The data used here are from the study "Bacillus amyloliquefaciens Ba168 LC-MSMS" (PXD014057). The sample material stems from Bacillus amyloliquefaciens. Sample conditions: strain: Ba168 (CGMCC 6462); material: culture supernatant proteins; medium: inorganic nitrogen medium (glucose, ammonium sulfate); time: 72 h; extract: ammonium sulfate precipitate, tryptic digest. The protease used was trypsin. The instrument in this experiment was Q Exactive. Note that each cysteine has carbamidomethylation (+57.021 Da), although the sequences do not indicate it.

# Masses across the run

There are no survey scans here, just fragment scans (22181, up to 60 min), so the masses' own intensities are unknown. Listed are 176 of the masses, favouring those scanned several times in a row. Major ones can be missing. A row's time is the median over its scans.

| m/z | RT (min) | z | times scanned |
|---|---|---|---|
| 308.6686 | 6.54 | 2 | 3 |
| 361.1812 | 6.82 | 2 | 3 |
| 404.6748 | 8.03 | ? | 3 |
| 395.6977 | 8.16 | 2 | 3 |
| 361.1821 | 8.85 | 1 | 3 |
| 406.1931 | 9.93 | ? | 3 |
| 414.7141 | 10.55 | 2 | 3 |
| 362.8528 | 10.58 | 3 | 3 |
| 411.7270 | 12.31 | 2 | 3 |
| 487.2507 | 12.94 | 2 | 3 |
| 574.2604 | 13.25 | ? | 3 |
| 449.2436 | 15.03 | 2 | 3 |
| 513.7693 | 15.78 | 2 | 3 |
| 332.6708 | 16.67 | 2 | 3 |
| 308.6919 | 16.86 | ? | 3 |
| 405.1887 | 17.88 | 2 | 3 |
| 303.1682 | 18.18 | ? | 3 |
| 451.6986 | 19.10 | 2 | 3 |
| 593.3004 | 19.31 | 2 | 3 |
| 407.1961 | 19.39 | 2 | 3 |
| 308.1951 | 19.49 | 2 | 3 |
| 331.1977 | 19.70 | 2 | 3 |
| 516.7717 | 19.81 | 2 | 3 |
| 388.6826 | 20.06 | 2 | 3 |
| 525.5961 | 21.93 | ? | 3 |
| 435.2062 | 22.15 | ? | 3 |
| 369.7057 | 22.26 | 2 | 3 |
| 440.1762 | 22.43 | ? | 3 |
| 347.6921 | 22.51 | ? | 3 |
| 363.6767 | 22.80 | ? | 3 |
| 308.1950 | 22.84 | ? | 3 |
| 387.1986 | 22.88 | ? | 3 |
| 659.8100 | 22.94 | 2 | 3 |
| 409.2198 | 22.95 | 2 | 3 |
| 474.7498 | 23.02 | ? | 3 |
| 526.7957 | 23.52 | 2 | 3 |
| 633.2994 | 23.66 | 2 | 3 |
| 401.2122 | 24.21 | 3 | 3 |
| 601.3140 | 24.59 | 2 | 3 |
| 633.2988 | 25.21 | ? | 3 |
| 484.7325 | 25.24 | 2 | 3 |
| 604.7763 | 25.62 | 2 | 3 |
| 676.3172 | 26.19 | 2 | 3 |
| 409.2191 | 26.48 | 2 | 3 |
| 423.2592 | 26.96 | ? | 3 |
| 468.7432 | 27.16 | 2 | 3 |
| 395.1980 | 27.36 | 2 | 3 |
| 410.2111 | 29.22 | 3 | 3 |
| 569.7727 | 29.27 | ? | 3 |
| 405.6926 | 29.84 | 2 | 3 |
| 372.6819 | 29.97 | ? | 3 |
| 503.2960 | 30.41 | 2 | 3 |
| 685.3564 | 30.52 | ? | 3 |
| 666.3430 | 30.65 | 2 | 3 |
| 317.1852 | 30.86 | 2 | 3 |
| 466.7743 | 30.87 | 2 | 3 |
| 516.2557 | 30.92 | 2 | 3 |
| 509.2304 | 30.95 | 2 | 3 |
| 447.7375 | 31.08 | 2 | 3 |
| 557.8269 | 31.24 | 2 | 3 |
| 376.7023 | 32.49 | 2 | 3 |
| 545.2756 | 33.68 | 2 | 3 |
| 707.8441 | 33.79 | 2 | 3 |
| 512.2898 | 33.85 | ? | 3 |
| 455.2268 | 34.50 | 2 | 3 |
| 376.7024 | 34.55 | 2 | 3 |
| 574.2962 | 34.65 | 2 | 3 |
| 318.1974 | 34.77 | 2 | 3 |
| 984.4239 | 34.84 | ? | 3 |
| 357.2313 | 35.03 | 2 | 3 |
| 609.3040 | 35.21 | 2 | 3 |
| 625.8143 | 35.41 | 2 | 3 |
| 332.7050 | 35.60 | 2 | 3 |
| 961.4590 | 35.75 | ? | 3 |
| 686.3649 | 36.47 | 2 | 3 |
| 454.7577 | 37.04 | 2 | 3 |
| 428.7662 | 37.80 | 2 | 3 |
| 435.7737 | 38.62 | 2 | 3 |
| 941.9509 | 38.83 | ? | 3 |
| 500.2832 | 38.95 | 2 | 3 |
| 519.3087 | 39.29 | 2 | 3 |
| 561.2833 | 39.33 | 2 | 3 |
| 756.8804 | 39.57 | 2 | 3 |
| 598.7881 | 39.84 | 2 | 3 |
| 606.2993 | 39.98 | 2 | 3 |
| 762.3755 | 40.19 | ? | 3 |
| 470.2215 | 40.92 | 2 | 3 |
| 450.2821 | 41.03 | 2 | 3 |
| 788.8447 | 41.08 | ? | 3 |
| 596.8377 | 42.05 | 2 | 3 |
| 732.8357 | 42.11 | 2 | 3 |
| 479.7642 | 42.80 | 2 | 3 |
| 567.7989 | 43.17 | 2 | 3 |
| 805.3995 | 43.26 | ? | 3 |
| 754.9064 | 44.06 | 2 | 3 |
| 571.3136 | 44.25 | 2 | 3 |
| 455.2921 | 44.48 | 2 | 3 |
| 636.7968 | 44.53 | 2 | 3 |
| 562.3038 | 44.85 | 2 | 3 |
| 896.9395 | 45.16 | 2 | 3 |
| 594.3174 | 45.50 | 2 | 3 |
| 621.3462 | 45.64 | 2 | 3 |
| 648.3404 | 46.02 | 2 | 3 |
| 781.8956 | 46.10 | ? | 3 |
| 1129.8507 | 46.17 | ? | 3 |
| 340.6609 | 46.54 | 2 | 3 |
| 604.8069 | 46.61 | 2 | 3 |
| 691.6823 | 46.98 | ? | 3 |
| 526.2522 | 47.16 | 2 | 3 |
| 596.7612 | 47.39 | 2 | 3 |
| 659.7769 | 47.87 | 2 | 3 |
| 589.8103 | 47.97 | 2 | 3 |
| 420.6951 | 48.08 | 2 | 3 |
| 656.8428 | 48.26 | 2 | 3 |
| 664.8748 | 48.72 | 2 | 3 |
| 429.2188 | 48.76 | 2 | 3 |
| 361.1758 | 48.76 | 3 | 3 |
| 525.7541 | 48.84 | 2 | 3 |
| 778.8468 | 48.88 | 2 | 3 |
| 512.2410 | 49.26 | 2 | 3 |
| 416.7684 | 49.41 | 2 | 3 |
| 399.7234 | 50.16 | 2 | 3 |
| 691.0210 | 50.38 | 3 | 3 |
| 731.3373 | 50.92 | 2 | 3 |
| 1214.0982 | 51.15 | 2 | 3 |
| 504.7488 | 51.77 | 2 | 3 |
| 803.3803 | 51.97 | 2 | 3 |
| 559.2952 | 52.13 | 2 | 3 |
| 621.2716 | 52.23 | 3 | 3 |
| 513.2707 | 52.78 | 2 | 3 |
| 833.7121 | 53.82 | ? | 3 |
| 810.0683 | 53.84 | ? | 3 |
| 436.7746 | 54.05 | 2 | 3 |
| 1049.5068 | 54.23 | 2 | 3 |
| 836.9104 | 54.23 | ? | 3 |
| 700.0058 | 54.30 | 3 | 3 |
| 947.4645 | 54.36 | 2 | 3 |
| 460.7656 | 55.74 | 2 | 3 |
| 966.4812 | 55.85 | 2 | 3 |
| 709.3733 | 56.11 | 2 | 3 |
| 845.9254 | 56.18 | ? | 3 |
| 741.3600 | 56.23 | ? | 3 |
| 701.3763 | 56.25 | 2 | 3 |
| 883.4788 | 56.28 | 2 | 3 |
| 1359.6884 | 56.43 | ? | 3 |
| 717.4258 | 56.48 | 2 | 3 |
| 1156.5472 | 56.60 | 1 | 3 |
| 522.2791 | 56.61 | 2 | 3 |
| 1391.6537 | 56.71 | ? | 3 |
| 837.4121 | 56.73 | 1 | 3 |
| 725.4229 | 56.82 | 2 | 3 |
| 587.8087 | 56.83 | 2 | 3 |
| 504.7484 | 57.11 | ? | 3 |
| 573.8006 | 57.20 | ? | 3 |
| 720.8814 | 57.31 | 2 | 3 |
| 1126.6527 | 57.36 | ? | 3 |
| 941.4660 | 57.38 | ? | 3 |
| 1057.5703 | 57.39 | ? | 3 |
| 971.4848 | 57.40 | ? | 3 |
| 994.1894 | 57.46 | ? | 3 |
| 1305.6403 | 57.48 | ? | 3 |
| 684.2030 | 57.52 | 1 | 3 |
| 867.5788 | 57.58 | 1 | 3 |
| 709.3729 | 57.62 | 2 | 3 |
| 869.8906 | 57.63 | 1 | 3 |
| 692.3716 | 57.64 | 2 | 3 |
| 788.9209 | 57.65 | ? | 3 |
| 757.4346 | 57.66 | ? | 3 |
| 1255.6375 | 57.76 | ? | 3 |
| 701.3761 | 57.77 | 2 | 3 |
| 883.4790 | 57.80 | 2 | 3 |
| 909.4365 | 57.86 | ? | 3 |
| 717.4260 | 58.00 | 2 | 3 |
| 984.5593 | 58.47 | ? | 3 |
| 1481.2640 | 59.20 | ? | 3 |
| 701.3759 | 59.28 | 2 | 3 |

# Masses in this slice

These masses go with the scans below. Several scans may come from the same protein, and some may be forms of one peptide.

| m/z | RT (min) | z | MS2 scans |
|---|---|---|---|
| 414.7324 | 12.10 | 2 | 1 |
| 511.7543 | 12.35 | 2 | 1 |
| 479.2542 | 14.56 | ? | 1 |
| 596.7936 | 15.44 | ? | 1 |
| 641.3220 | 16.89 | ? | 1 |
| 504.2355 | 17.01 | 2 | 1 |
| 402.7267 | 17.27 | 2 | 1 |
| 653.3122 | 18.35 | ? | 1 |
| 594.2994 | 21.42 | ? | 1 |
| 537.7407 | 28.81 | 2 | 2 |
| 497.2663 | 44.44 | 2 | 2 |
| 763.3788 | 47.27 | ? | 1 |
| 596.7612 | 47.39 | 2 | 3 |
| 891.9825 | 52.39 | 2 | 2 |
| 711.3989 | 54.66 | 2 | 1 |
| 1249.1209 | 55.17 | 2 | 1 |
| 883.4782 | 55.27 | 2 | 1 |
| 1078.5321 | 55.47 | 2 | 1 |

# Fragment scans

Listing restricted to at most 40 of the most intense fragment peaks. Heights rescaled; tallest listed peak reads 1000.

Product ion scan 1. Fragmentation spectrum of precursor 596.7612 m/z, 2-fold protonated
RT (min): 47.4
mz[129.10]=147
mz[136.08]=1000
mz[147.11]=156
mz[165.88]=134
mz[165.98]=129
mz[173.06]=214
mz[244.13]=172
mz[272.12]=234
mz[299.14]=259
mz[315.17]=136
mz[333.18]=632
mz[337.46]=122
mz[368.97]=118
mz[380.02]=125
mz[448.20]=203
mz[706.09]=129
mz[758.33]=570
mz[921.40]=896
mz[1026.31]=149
Ions assigned: 147.11 -> y1 +K, 333.18 -> y3 +GE, 448.20 -> y4 +D, 758.33 -> y6 +YF, 921.40 -> y7 +Y, 173.06 -> b2 +DG, 272.12 -> b3 +V, 129.10 -> y1-H2O, 244.13 -> a3, 136.08 -> imm Y
What it could be:
1. DGVYYFDGEK - 99%
From: Tat pathway signal sequence domain protein (PV946_09025, A0AAP3YF00)

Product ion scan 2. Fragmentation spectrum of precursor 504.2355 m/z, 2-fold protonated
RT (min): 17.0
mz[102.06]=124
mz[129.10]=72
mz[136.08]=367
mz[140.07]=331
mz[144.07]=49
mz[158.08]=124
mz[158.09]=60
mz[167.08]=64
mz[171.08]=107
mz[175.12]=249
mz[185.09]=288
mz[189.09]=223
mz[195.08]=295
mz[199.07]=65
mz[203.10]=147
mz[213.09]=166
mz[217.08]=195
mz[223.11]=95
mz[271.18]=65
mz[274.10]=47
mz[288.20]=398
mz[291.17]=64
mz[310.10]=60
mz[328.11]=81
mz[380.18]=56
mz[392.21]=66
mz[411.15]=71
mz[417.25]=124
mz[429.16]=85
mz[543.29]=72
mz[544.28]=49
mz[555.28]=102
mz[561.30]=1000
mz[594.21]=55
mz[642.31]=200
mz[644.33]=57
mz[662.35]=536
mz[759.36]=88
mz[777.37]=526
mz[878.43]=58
Ions assigned: 175.12 -> y1 +R, 288.20 -> y2 +L, 417.25 -> y3 +E, 561.30 -> y5 +GS, 662.35 -> y6 +T, 777.37 -> y7 +D, 878.43 -> y8 +T, 158.09 -> y1-NH3, 271.18 -> y2-NH3, 543.29 -> y5-H2O, 544.28 -> y5-NH3, 644.33 -> y6-H2O, 759.36 -> y7-H2O, 380.18 -> y7-H2O(2+), 213.09 -> b2-H2O, 328.11 -> b3-H2O, 429.16 -> b4-H2O, 102.06 -> a1, 203.10 -> a2, 189.09 -> int TD-CO, 199.07 -> int TD-H2O, 217.08 -> int TD, 274.10 -> int DTG
What it could be:
1. ETDTGSELR - 99%
From: Trypsin-like peptidase domain-containing protein (PV946_09955, A0AAP3YEU8)

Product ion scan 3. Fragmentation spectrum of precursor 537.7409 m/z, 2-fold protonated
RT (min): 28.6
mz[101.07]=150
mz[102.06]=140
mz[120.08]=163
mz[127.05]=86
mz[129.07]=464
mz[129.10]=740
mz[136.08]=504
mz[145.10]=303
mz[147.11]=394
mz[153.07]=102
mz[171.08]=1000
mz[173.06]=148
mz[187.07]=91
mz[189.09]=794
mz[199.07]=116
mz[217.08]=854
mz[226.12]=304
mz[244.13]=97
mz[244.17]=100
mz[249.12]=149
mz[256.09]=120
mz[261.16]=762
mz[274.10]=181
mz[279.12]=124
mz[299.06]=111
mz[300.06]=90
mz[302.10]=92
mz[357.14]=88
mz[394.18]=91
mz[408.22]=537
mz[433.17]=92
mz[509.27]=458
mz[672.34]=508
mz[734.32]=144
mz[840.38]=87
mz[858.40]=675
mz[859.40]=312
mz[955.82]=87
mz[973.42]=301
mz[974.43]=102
Ions assigned: 147.11 -> y1 +K, 261.16 -> y2 +N, 408.22 -> y3 +F, 509.27 -> y4 +T, 672.34 -> y5 +Y, 858.40 -> y7 +GE, 217.08 -> b2 +TD, 274.10 -> b3 +G, 129.10 -> y1-H2O, 244.13 -> y2-NH3, 840.38 -> y7-H2O, 199.07 -> b2-H2O, 256.09 -> b3-H2O, 189.09 -> a2, 173.06 -> int DG, 187.07 -> int GE, 249.12 -> int TF, 302.10 -> int DGE, 102.06 -> imm E, 120.08 -> imm F, 136.08 -> imm Y
What it could be:
1. TDGEYTFNK - 99%
From: Tat pathway signal sequence domain protein (PV946_09025, A0AAP3YF00)

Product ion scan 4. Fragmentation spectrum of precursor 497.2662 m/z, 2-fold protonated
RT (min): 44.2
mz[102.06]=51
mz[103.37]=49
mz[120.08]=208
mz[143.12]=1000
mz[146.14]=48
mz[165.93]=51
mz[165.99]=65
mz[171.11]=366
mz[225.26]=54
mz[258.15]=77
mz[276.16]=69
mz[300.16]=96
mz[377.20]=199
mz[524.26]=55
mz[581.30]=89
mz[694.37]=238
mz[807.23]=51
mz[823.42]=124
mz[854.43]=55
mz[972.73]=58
Ions assigned: 276.16 -> y2 +EK, 377.20 -> y3 +T, 524.26 -> y4 +F, 581.30 -> y5 +G, 694.37 -> y6 +L, 823.42 -> y7 +E, 171.11 -> b2 +AV, 300.16 -> b3 +E, 258.15 -> y2-H2O, 143.12 -> a2, 102.06 -> imm E, 120.08 -> imm F
What it could be:
1. AVELGFTEK - 99%
From: Tat pathway signal sequence domain protein (PV946_09025, A0AAP3YF00)

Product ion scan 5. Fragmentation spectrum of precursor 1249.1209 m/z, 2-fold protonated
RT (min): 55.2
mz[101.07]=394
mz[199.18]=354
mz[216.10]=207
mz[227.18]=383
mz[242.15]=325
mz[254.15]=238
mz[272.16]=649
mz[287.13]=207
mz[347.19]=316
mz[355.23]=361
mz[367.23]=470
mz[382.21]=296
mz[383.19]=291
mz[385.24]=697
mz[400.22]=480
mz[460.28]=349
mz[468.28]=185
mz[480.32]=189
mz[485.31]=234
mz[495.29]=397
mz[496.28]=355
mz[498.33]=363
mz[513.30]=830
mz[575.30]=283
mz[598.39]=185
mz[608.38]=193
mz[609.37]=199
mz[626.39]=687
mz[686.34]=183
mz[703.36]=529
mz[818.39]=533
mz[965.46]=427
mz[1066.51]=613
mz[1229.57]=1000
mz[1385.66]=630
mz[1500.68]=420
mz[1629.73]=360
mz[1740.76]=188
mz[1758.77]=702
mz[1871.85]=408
Ions assigned: 347.19 -> y3 +AEK, 460.28 -> y4 +L, 575.30 -> y5 +D, 703.36 -> y6 +Q, 818.39 -> y7 +D, 965.46 -> y8 +F, 1066.51 -> y9 +T, 1229.57 -> y10 +Y, 1385.66 -> y12 +GV, 1500.68 -> y13 +D, 1629.73 -> y14 +E, 1758.77 -> y15 +E, 1871.85 -> y16 +I, 227.18 -> b2 +IL, 355.23 -> b3 +Q, 513.30 -> b5 +SA, 626.39 -> b6 +L, 686.34 -> y6-NH3, 1740.76 -> y15-H2O, 495.29 -> b5-H2O, 496.28 -> b5-NH3, 608.38 -> b6-H2O, 609.37 -> b6-NH3, 199.18 -> a2, 485.31 -> a5, 598.39 -> a6, 216.10 -> int QS, 242.15 -> int LQ, 254.15 -> int SAL-H2O, 272.16 -> int SAL, 287.13 -> int QSA, 385.24 -> int SALI, 400.22 -> int LQSA, 101.07 -> imm Q
What it could be:
1. ILQSALIEEDGVYTFDQDLAEK - 99%
From: Tat pathway signal sequence domain protein (PV946_09025, A0AAP3YF00)

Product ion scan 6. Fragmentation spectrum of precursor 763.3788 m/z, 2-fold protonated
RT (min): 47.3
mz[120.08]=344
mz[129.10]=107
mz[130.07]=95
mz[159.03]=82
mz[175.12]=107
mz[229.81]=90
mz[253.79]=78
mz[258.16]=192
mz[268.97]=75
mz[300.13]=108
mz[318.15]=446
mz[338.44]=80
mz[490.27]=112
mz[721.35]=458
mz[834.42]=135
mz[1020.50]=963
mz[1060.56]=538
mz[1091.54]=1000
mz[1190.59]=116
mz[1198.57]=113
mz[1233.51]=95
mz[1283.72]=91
Ions assigned: 175.12 -> y1 +R, 490.27 -> y4 +DTV, 721.35 -> y7 +GSS, 834.42 -> y8 +L, 1020.50 -> y10 +GE, 1091.54 -> y11 +A, 1190.59 -> y12 +V, 318.15 -> b3-H2O, 120.08 -> imm F
What it could be:
1. FSTVAGELGSSDTVR - 99%
From: Catalase (katA, A0A9Q3LJB4)

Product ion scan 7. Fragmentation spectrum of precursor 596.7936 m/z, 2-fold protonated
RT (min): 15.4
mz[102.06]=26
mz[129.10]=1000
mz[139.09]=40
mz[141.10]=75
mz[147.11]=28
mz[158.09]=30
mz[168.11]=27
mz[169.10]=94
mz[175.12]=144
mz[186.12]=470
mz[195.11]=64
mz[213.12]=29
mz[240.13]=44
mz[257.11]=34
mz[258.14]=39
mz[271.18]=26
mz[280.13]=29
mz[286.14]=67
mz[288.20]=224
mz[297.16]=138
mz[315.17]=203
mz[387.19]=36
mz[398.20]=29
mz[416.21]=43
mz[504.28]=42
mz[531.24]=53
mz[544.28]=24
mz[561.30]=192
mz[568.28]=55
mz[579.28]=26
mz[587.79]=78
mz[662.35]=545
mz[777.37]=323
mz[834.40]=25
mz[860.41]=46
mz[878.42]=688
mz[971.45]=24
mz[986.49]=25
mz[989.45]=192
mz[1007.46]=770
Against scan 2, this peptide measures about 185.12 Da heavier. The peaks in common include that scan's y1, y2, y5, y6, y7 and y8.
Ions assigned: 175.12 -> y1 +R, 288.20 -> y2 +L, 504.28 -> y4 +SE, 561.30 -> y5 +G, 662.35 -> y6 +T, 777.37 -> y7 +D, 878.42 -> y8 +T, 1007.46 -> y9 +E, 568.28 -> y10(2+) +K, 186.12 -> b2 +GK, 315.17 -> b3 +E, 416.21 -> b4 +T, 531.24 -> b5 +D, 158.09 -> y1-NH3, 271.18 -> y2-NH3, 860.41 -> y8-H2O, 989.45 -> y9-H2O, 168.11 -> b2-H2O, 169.10 -> b2-NH3, 297.16 -> b3-H2O, 398.20 -> b4-H2O, 587.79 -> p-H2O(2+), 240.13 -> int KE-H2O, 258.14 -> int KE, 387.19 -> int GSEL, 102.06 -> imm E
What it could be:
1. GKETDTGSELR - 99%
From: Trypsin-like peptidase domain-containing protein (PV946_09955, A0AAP3YEU8)

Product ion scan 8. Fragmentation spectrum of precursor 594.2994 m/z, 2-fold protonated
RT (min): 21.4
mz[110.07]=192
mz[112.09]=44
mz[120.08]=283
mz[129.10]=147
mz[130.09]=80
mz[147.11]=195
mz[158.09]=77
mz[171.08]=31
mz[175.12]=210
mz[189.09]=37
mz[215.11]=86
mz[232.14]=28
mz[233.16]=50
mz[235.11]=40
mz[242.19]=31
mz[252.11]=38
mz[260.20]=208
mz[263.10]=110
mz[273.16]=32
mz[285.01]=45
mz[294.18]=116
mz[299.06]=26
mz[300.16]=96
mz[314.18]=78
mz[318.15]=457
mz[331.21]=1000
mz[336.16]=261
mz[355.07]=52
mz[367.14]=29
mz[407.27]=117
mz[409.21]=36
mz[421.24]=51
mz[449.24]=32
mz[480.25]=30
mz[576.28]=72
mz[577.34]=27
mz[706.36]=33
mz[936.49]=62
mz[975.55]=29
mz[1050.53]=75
Ions assigned: 175.12 -> y1 +R, 936.49 -> y8, 1050.53 -> y9 +N, 252.11 -> b2 +HN, 158.09 -> y1-NH3, 110.07 -> imm H, 112.09 -> imm R-NH3
What it could be:
1. HNSAVLNYNR - 90%
From: Molybdopterin oxidoreductase family protein (PV946_00140, A0AAP3YAU1)

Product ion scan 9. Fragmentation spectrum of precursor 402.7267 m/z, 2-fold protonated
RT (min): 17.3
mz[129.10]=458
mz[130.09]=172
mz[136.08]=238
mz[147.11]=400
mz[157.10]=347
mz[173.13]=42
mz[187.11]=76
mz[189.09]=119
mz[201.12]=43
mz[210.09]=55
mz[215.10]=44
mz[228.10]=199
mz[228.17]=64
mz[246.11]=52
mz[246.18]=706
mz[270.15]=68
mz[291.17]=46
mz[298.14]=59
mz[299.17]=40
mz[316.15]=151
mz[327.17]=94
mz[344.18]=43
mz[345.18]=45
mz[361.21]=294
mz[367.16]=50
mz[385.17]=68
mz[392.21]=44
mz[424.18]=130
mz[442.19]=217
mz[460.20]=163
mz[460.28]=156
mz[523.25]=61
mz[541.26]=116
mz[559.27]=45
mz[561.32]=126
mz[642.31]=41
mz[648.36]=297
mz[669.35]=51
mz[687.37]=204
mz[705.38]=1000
Ions assigned: 147.11 -> y1 +K, 246.18 -> y2 +V, 361.21 -> y3 +D, 460.28 -> y4 +V, 561.32 -> y5 +T, 648.36 -> y6 +S, 705.38 -> y7 +G, 157.10 -> b2 +VG, 345.18 -> b4 +ST, 559.27 -> b6 +VD, 130.09 -> y1-NH3, 228.17 -> y2-H2O, 344.18 -> y3-NH3, 687.37 -> y7-H2O, 327.17 -> b4-H2O, 541.26 -> b6-H2O, 129.10 -> a2, 173.13 -> int TV-CO, 187.11 -> int VD-CO, 189.09 -> int ST, 201.12 -> int TV, 215.10 -> int VD, 228.10 -> int GST-H2O, 246.11 -> int GST, 298.14 -> int TVD-H2O, 316.15 -> int TVD
What it could be:
1. VGSTVDVK - 99%
From: Trypsin-like peptidase domain-containing protein (PV946_09955, A0AAP3YEU8)

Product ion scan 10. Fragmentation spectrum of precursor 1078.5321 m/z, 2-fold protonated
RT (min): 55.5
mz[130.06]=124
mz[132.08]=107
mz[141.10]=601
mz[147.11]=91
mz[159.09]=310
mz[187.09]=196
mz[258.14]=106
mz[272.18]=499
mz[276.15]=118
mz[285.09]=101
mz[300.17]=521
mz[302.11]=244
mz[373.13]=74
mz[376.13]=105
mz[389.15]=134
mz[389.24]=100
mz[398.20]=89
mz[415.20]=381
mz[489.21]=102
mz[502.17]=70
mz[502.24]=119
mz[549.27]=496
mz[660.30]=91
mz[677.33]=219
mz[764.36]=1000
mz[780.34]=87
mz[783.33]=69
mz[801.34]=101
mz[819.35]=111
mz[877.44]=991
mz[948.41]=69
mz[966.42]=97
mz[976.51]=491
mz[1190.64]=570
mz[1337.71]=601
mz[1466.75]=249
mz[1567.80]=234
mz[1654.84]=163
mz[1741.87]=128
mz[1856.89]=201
Ions assigned: 147.11 -> y1 +K, 276.15 -> y2 +E, 389.24 -> y3 +I, 549.27 -> y4 +C, 677.33 -> y5 +Q, 764.36 -> y6 +S, 877.44 -> y7 +L, 976.51 -> y8 +V, 1190.64 -> y10 +LT, 1337.71 -> y11 +F, 1466.75 -> y12 +E, 1567.80 -> y13 +T, 1654.84 -> y14 +S, 1741.87 -> y15 +S, 1856.89 -> y16 +D, 300.17 -> b2 +LW, 415.20 -> b3 +D, 819.35 -> b7, 966.42 -> b8 +F, 258.14 -> y2-H2O, 660.30 -> y5-NH3, 801.34 -> b7-H2O, 948.41 -> b8-H2O, 272.18 -> a2, 302.11 -> int WD, 376.13 -> int SQC, 389.15 -> int WDS, 489.21 -> int LSQC, 159.09 -> imm W
What it could be:
1. LWDSSTEFLTVLSQCIEK - 99%
From: Tat pathway signal sequence domain protein (PV946_09025, A0AAP3YF00)

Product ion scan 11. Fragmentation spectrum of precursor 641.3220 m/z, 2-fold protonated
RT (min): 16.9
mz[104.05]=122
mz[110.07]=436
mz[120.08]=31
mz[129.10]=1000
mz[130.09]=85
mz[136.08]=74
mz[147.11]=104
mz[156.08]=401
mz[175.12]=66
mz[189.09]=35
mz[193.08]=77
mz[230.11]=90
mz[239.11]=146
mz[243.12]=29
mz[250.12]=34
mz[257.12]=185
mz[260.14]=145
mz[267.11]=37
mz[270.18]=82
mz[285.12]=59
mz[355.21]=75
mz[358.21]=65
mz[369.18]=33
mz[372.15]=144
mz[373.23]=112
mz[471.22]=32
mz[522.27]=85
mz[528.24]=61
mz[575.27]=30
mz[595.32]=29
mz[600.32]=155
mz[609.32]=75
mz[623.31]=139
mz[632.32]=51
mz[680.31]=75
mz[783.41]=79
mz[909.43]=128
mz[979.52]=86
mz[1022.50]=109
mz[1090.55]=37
Ions assigned: 193.08 -> y2 +SS, 680.31 -> y6, 909.43 -> y8 +TQ, 1022.50 -> y9 +L, 260.14 -> b2 +MK, 373.23 -> b3 +L, 243.12 -> b2-NH3, 355.21 -> b3-H2O, 632.32 -> p-H2O(2+), 104.05 -> imm M
What it could be:
1. MKLTQKEETSS - 90%
From: Trypsin-like peptidase domain-containing protein (PV946_09955, A0AAP3YEU8)

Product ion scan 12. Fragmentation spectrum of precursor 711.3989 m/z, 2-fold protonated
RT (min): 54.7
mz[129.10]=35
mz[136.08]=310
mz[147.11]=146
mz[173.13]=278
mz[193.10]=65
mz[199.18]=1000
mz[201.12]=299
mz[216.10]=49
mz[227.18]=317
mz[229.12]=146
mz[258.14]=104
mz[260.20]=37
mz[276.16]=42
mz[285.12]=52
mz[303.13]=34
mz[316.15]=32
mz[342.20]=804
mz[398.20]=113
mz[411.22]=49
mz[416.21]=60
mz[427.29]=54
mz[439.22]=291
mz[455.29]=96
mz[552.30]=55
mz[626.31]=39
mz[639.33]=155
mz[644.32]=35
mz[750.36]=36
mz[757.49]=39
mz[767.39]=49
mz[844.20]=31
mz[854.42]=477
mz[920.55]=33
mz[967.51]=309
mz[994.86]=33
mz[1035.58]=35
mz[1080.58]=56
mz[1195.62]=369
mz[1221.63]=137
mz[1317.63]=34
Ions assigned: 147.11 -> y1 +K, 276.16 -> y2 +E, 439.22 -> y3 +Y, 552.30 -> y4 +I, 639.33 -> y5 +S, 767.39 -> y6 +Q, 854.42 -> y7 +S, 967.51 -> y8 +I, 1080.58 -> y9 +I, 1195.62 -> y10 +D, 227.18 -> b2 +LI, 342.20 -> b3 +D, 455.29 -> b4 +I, 129.10 -> y1-H2O, 258.14 -> y2-H2O, 750.36 -> y6-NH3, 199.18 -> a2, 427.29 -> a4, 173.13 -> int IS-CO, 201.12 -> int IS, 216.10 -> int SQ, 229.12 -> int ID, 285.12 -> int SQS-H2O, 303.13 -> int SQS, 416.21 -> int ISQS, 136.08 -> imm Y
What it could be:
1. LIDIISQSIYEK - 99%
From: Tat pathway signal sequence domain protein (PV946_09025, A0AAP3YF00)

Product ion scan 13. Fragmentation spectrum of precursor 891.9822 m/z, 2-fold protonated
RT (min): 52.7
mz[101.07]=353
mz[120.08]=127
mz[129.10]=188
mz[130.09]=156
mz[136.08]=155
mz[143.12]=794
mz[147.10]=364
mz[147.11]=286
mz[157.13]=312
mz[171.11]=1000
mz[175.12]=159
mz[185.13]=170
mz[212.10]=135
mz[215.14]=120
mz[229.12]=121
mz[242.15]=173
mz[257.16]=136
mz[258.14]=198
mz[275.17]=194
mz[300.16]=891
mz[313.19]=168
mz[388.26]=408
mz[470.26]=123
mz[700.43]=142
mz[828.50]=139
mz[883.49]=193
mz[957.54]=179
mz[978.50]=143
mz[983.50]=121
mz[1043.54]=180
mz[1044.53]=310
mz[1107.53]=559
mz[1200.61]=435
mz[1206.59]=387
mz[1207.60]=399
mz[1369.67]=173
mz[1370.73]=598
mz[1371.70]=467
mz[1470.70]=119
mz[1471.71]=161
Ions assigned: 147.11 -> y1 +K, 275.17 -> y2 +Q, 388.26 -> y3 +I, 700.43 -> y6 +AQI, 828.50 -> y7 +Q, 957.54 -> y8 +E, 1200.61 -> y10 +DQ, 1370.73 -> y12 +GL, 171.11 -> b2 +AV, 300.16 -> b3 +E, 470.26 -> b5 +LG, 129.10 -> y1-H2O, 130.09 -> y1-NH3, 257.16 -> y2-H2O, 258.14 -> y2-NH3, 143.12 -> a2, 229.12 -> int VE, 242.15 -> int QI, 313.19 -> int AQI, 101.07 -> imm Q
What it could be:
1. AVELGLDQEQAQIIQK - 99%
From: Tat pathway signal sequence domain protein (PV946_09025, A0AAP3YF00)

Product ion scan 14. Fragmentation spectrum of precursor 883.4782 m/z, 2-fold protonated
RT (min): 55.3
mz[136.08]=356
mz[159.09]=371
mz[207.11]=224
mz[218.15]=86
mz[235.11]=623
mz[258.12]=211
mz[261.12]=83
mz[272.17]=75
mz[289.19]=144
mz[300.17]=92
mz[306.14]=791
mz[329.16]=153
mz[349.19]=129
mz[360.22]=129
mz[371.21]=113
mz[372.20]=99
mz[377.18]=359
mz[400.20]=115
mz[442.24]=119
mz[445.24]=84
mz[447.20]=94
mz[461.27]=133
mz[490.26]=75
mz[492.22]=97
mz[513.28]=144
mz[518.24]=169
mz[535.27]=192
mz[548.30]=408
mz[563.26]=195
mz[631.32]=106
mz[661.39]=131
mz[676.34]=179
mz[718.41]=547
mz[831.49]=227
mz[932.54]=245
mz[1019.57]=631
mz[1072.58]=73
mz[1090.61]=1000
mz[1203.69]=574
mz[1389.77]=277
Ions assigned: no ion series assigned
What it could be: unassigned

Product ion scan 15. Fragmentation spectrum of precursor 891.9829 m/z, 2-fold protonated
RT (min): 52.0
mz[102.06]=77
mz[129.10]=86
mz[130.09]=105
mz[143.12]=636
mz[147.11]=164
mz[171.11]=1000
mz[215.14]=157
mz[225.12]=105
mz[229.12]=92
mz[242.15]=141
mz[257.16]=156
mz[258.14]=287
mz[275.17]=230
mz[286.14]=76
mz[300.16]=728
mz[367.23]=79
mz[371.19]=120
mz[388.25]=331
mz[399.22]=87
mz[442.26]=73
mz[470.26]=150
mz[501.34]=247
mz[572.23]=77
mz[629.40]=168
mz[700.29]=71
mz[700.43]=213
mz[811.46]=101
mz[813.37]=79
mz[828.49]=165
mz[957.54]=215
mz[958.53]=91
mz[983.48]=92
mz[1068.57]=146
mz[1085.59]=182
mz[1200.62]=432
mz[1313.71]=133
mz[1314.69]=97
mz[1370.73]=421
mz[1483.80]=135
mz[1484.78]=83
Same precursor as scan 13. The peaks in common include scan 13's y1, y2, y3, y6, y7, y8, y10 and y12.
Ions assigned: 147.11 -> y1 +K, 275.17 -> y2 +Q, 388.25 -> y3 +I, 501.34 -> y4 +I, 629.40 -> y5 +Q, 700.43 -> y6 +A, 828.49 -> y7 +Q, 957.54 -> y8 +E, 1085.59 -> y9 +Q, 1200.62 -> y10 +D, 1313.71 -> y11 +L, 1370.73 -> y12 +G, 1483.80 -> y13 +L, 171.11 -> b2 +AV, 300.16 -> b3 +E, 470.26 -> b5 +LG, 129.10 -> y1-H2O, 130.09 -> y1-NH3, 257.16 -> y2-H2O, 258.14 -> y2-NH3, 1068.57 -> y9-NH3, 143.12 -> a2, 442.26 -> a5, 229.12 -> int VE, 242.15 -> int QI, 286.14 -> int GLD, 399.22 -> int VELG, 102.06 -> imm E
What it could be:
1. AVELGLDQEQAQIIQK - 99%
From: Tat pathway signal sequence domain protein (PV946_09025, A0AAP3YF00)

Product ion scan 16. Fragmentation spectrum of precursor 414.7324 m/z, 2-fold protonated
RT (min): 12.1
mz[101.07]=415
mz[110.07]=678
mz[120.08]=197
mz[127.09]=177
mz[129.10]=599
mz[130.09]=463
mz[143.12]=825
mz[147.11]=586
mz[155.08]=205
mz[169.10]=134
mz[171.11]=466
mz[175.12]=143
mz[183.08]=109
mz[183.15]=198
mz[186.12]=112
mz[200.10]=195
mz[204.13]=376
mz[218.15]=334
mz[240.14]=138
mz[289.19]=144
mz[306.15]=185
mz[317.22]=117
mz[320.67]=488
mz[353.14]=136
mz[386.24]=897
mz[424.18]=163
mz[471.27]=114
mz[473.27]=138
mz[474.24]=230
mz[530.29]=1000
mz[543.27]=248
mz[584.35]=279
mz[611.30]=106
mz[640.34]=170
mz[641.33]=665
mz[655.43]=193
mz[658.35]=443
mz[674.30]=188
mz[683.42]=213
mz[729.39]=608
Ions assigned: 147.11 -> y1 +K, 218.15 -> y2 +A, 289.19 -> y3 +A, 386.24 -> y4 +P, 473.27 -> y5 +S, 530.29 -> y6 +G, 658.35 -> y7 +Q, 729.39 -> y8 +A, 171.11 -> b2 +VA, 129.10 -> y1-H2O, 130.09 -> y1-NH3, 640.34 -> y7-H2O, 641.33 -> y7-NH3, 320.67 -> y7-H2O(2+), 143.12 -> a2, 169.10 -> int PA, 200.10 -> int AQ, 240.14 -> int PAA, 101.07 -> imm Q
What it could be:
1. VAQGSPAAK - 99%
From: Trypsin-like peptidase domain-containing protein (PV946_09955, A0AAP3YEU8)

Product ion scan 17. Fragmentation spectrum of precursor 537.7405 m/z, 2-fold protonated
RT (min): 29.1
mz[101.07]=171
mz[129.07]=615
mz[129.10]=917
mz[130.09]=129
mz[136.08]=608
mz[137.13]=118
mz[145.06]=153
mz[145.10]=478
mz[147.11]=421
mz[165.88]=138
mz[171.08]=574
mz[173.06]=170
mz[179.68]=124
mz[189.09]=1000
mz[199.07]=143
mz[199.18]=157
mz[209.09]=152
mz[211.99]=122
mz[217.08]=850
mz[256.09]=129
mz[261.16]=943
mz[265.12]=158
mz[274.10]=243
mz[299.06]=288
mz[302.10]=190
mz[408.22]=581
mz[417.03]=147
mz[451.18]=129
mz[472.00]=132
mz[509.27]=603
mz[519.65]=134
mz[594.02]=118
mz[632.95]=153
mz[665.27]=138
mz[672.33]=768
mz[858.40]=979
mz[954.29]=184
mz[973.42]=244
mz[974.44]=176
Same precursor as scan 3. Recurring here: scan 3's b2, b3, y1, y2, y3, y4, y5 and y7.
Ions assigned: 147.11 -> y1 +K, 261.16 -> y2 +N, 408.22 -> y3 +F, 509.27 -> y4 +T, 672.33 -> y5 +Y, 858.40 -> y7 +GE, 973.42 -> y8 +D, 217.08 -> b2 +TD, 274.10 -> b3 +G, 129.10 -> y1-H2O, 130.09 -> y1-NH3, 199.07 -> b2-H2O, 256.09 -> b3-H2O, 189.09 -> a2, 145.06 -> int DG-CO, 173.06 -> int DG, 265.12 -> int YT, 302.10 -> int DGE, 451.18 -> int GEYT, 136.08 -> imm Y
What it could be:
1. TDGEYTFNK - 99%
From: Tat pathway signal sequence domain protein (PV946_09025, A0AAP3YF00)

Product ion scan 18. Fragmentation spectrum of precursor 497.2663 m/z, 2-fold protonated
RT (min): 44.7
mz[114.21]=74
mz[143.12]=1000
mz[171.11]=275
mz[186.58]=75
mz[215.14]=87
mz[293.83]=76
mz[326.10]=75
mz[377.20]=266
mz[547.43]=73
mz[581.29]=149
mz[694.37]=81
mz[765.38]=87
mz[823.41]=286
The same precursor as scan 4. Shared peaks include that scan's b2, y3, y5 and y6.
Ions assigned: 377.20 -> y3 +TEK, 581.29 -> y5 +GF, 694.37 -> y6 +L, 171.11 -> b2 +AV, 143.12 -> a2
What it could be:
1. AVELGFTEK - 99%
From: Tat pathway signal sequence domain protein (PV946_09025, A0AAP3YF00)

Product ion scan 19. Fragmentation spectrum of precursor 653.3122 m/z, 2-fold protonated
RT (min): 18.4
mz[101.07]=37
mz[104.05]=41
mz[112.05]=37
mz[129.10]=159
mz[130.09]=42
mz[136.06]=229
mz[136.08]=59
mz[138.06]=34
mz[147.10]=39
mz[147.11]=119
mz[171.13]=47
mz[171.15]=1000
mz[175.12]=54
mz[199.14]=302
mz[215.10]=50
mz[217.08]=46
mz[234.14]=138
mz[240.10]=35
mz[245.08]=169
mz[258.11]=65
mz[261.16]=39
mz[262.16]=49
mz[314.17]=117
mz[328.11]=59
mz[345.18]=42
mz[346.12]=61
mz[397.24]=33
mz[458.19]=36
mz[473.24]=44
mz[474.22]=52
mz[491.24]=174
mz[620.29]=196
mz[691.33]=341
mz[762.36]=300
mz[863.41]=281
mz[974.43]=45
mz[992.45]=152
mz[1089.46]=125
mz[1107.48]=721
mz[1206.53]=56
Ions assigned: 147.11 -> y1 +K, 234.14 -> y2 +S, 491.24 -> y4 +QE, 620.29 -> y5 +E, 691.33 -> y6 +A, 762.36 -> y7 +A, 863.41 -> y8 +T, 992.45 -> y9 +E, 1107.48 -> y10 +D, 1206.53 -> y11 +V, 199.14 -> b2 +VV, 314.17 -> b3 +D, 129.10 -> y1-H2O, 130.09 -> y1-NH3, 345.18 -> y3-H2O, 473.24 -> y4-H2O, 474.22 -> y4-NH3, 974.43 -> y9-H2O, 1089.46 -> y10-H2O, 171.15 -> a2, 215.10 -> int VD, 217.08 -> int ES, 240.10 -> int EQ-H2O, 245.08 -> int DE, 258.11 -> int EQ, 328.11 -> int DET-H2O, 346.12 -> int DET, 458.19 -> int AEQE, 101.07 -> imm Q
What it could be:
1. VVDETAAEQESK - 99%
From: UDP-N-acetylglucosamine 1-carboxyvinyltransferase (murA, A0AAP7TBQ2)

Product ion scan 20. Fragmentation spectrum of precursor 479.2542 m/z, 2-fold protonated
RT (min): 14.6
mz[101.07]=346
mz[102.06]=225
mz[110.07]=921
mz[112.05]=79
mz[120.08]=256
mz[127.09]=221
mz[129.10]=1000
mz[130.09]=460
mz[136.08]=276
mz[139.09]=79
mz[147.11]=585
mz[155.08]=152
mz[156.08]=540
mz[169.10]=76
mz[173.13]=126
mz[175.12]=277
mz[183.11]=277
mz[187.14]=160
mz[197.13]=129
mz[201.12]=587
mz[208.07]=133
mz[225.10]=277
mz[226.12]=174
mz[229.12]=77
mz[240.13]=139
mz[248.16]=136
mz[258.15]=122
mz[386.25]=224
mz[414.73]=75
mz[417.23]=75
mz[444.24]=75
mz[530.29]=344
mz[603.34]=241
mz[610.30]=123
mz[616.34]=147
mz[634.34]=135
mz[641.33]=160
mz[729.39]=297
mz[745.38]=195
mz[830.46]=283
Relative to scan 16, this peptide measures about 129.04 Da heavier. Shared peaks include that scan's y1, y6 and y8.
Ions assigned: 147.11 -> y1 +K, 530.29 -> y6, 729.39 -> y8 +AQ, 414.73 -> y9(2+) +V, 229.12 -> b2 +EV, 129.10 -> y1-H2O, 130.09 -> y1-NH3, 641.33 -> y7-NH3, 102.06 -> a1, 201.12 -> a2, 240.13 -> int PAA, 101.07 -> imm Q
What it could be:
1. EVAQGSPAAK - 99%
From: Trypsin-like peptidase domain-containing protein (PV946_09955, A0AAP3YEU8)

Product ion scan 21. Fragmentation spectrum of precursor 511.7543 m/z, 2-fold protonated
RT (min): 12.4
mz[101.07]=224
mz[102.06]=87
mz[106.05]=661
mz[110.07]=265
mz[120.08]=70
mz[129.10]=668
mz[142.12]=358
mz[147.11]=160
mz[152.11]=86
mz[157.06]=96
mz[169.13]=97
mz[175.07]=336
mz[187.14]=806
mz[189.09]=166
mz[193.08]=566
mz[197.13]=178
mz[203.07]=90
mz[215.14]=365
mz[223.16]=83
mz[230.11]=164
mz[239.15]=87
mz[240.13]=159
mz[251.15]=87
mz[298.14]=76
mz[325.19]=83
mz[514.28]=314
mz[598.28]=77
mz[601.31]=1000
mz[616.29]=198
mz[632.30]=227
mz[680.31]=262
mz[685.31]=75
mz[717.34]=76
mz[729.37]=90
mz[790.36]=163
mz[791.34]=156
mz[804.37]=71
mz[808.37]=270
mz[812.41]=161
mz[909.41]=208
Relative to scan 11, the neutral mass is about 259.14 Da lighter. The peaks in common include that scan's y2, y6 and y8.
Ions assigned: 106.05 -> y1 +S, 193.08 -> y2 +S, 680.31 -> y6, 808.37 -> y7 +Q, 909.41 -> y8 +T, 215.14 -> b2 +LT, 729.37 -> b6, 175.07 -> y2-H2O, 790.36 -> y7-H2O, 791.34 -> y7-NH3, 197.13 -> b2-H2O, 325.19 -> b3-H2O, 812.41 -> b7-H2O, 187.14 -> a2, 189.09 -> int TS, 230.11 -> int TQ, 101.07 -> imm Q, 102.06 -> imm E
What it could be:
1. LTQKEETSS - 99%
From: Trypsin-like peptidase domain-containing protein (PV946_09955, A0AAP3YEU8)

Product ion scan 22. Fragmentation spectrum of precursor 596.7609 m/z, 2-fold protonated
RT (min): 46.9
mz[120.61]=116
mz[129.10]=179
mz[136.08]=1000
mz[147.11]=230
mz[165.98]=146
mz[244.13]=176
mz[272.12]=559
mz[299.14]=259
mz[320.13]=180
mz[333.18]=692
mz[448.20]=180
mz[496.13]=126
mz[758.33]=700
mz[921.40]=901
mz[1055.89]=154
The same precursor as scan 1. Recurring here: scan 1's b3, y1, y3, y4, y6 and y7.
Ions assigned: 147.11 -> y1 +K, 333.18 -> y3 +GE, 448.20 -> y4 +D, 758.33 -> y6 +YF, 921.40 -> y7 +Y, 272.12 -> b3 +DGV, 129.10 -> y1-H2O, 244.13 -> a3, 136.08 -> imm Y
What it could be:
1. DGVYYFDGEK - 99%
From: Tat pathway signal sequence domain protein (PV946_09025, A0AAP3YF00)

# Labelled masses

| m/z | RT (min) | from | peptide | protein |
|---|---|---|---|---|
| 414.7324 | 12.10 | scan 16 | VAQGSPAAK | Trypsin-like peptidase domain-containing protein (A0AAP3YEU8) |
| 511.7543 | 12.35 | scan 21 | LTQKEETSS | Trypsin-like peptidase domain-containing protein (A0AAP3YEU8) |
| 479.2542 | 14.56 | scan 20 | EVAQGSPAAK | Trypsin-like peptidase domain-containing protein (A0AAP3YEU8) |
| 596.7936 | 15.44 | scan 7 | GKETDTGSELR | Trypsin-like peptidase domain-containing protein (A0AAP3YEU8) |
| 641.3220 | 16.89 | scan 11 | MKLTQKEETSS | Trypsin-like peptidase domain-containing protein (A0AAP3YEU8) |
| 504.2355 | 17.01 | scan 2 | ETDTGSELR | Trypsin-like peptidase domain-containing protein (A0AAP3YEU8) |
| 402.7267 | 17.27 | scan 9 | VGSTVDVK | Trypsin-like peptidase domain-containing protein (A0AAP3YEU8) |
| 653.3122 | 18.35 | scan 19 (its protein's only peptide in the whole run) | VVDETAAEQESK | murA (rests on one peptide) |
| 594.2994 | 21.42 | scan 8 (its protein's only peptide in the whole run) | HNSAVLNYNR | Molybdopterin oxidoreductase family protein (A0AAP3YAU1) (rests on one peptide) |
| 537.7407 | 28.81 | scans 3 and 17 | TDGEYTFNK | Tat pathway signal sequence domain protein (A0AAP3YF00) |
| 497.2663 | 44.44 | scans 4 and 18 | AVELGFTEK | Tat pathway signal sequence domain protein (A0AAP3YF00) |
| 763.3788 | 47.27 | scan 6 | FSTVAGELGSSDTVR | katA |
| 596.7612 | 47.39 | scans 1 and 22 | DGVYYFDGEK | Tat pathway signal sequence domain protein (A0AAP3YF00) |
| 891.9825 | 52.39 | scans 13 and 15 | AVELGLDQEQAQIIQK | Tat pathway signal sequence domain protein (A0AAP3YF00) |
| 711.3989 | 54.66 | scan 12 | LIDIISQSIYEK | Tat pathway signal sequence domain protein (A0AAP3YF00) |
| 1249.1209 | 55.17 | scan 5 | ILQSALIEEDGVYTFDQDLAEK | Tat pathway signal sequence domain protein (A0AAP3YF00) |
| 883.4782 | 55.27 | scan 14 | not assigned | - |
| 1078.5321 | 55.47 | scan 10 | LWDSSTEFLTVLSQCIEK | Tat pathway signal sequence domain protein (A0AAP3YF00) |

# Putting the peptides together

- Scans 1, 3, 4, 5, 10, 12, 13, 15, 17, 18 and 22: 7 peptides of Tat pathway signal sequence domain protein (PV946_09025, A0AAP3YF00). These scans cover residues 57-121, 124-132 and 150-171 of its 205 residues.
- Scans 2, 7, 9, 11, 16, 20 and 21: 7 peptides of Trypsin-like peptidase domain-containing protein (PV946_09955, A0AAP3YEU8). These scans cover residues 378-387, 401-411, 420-427 and 439-449 of its 449 residues.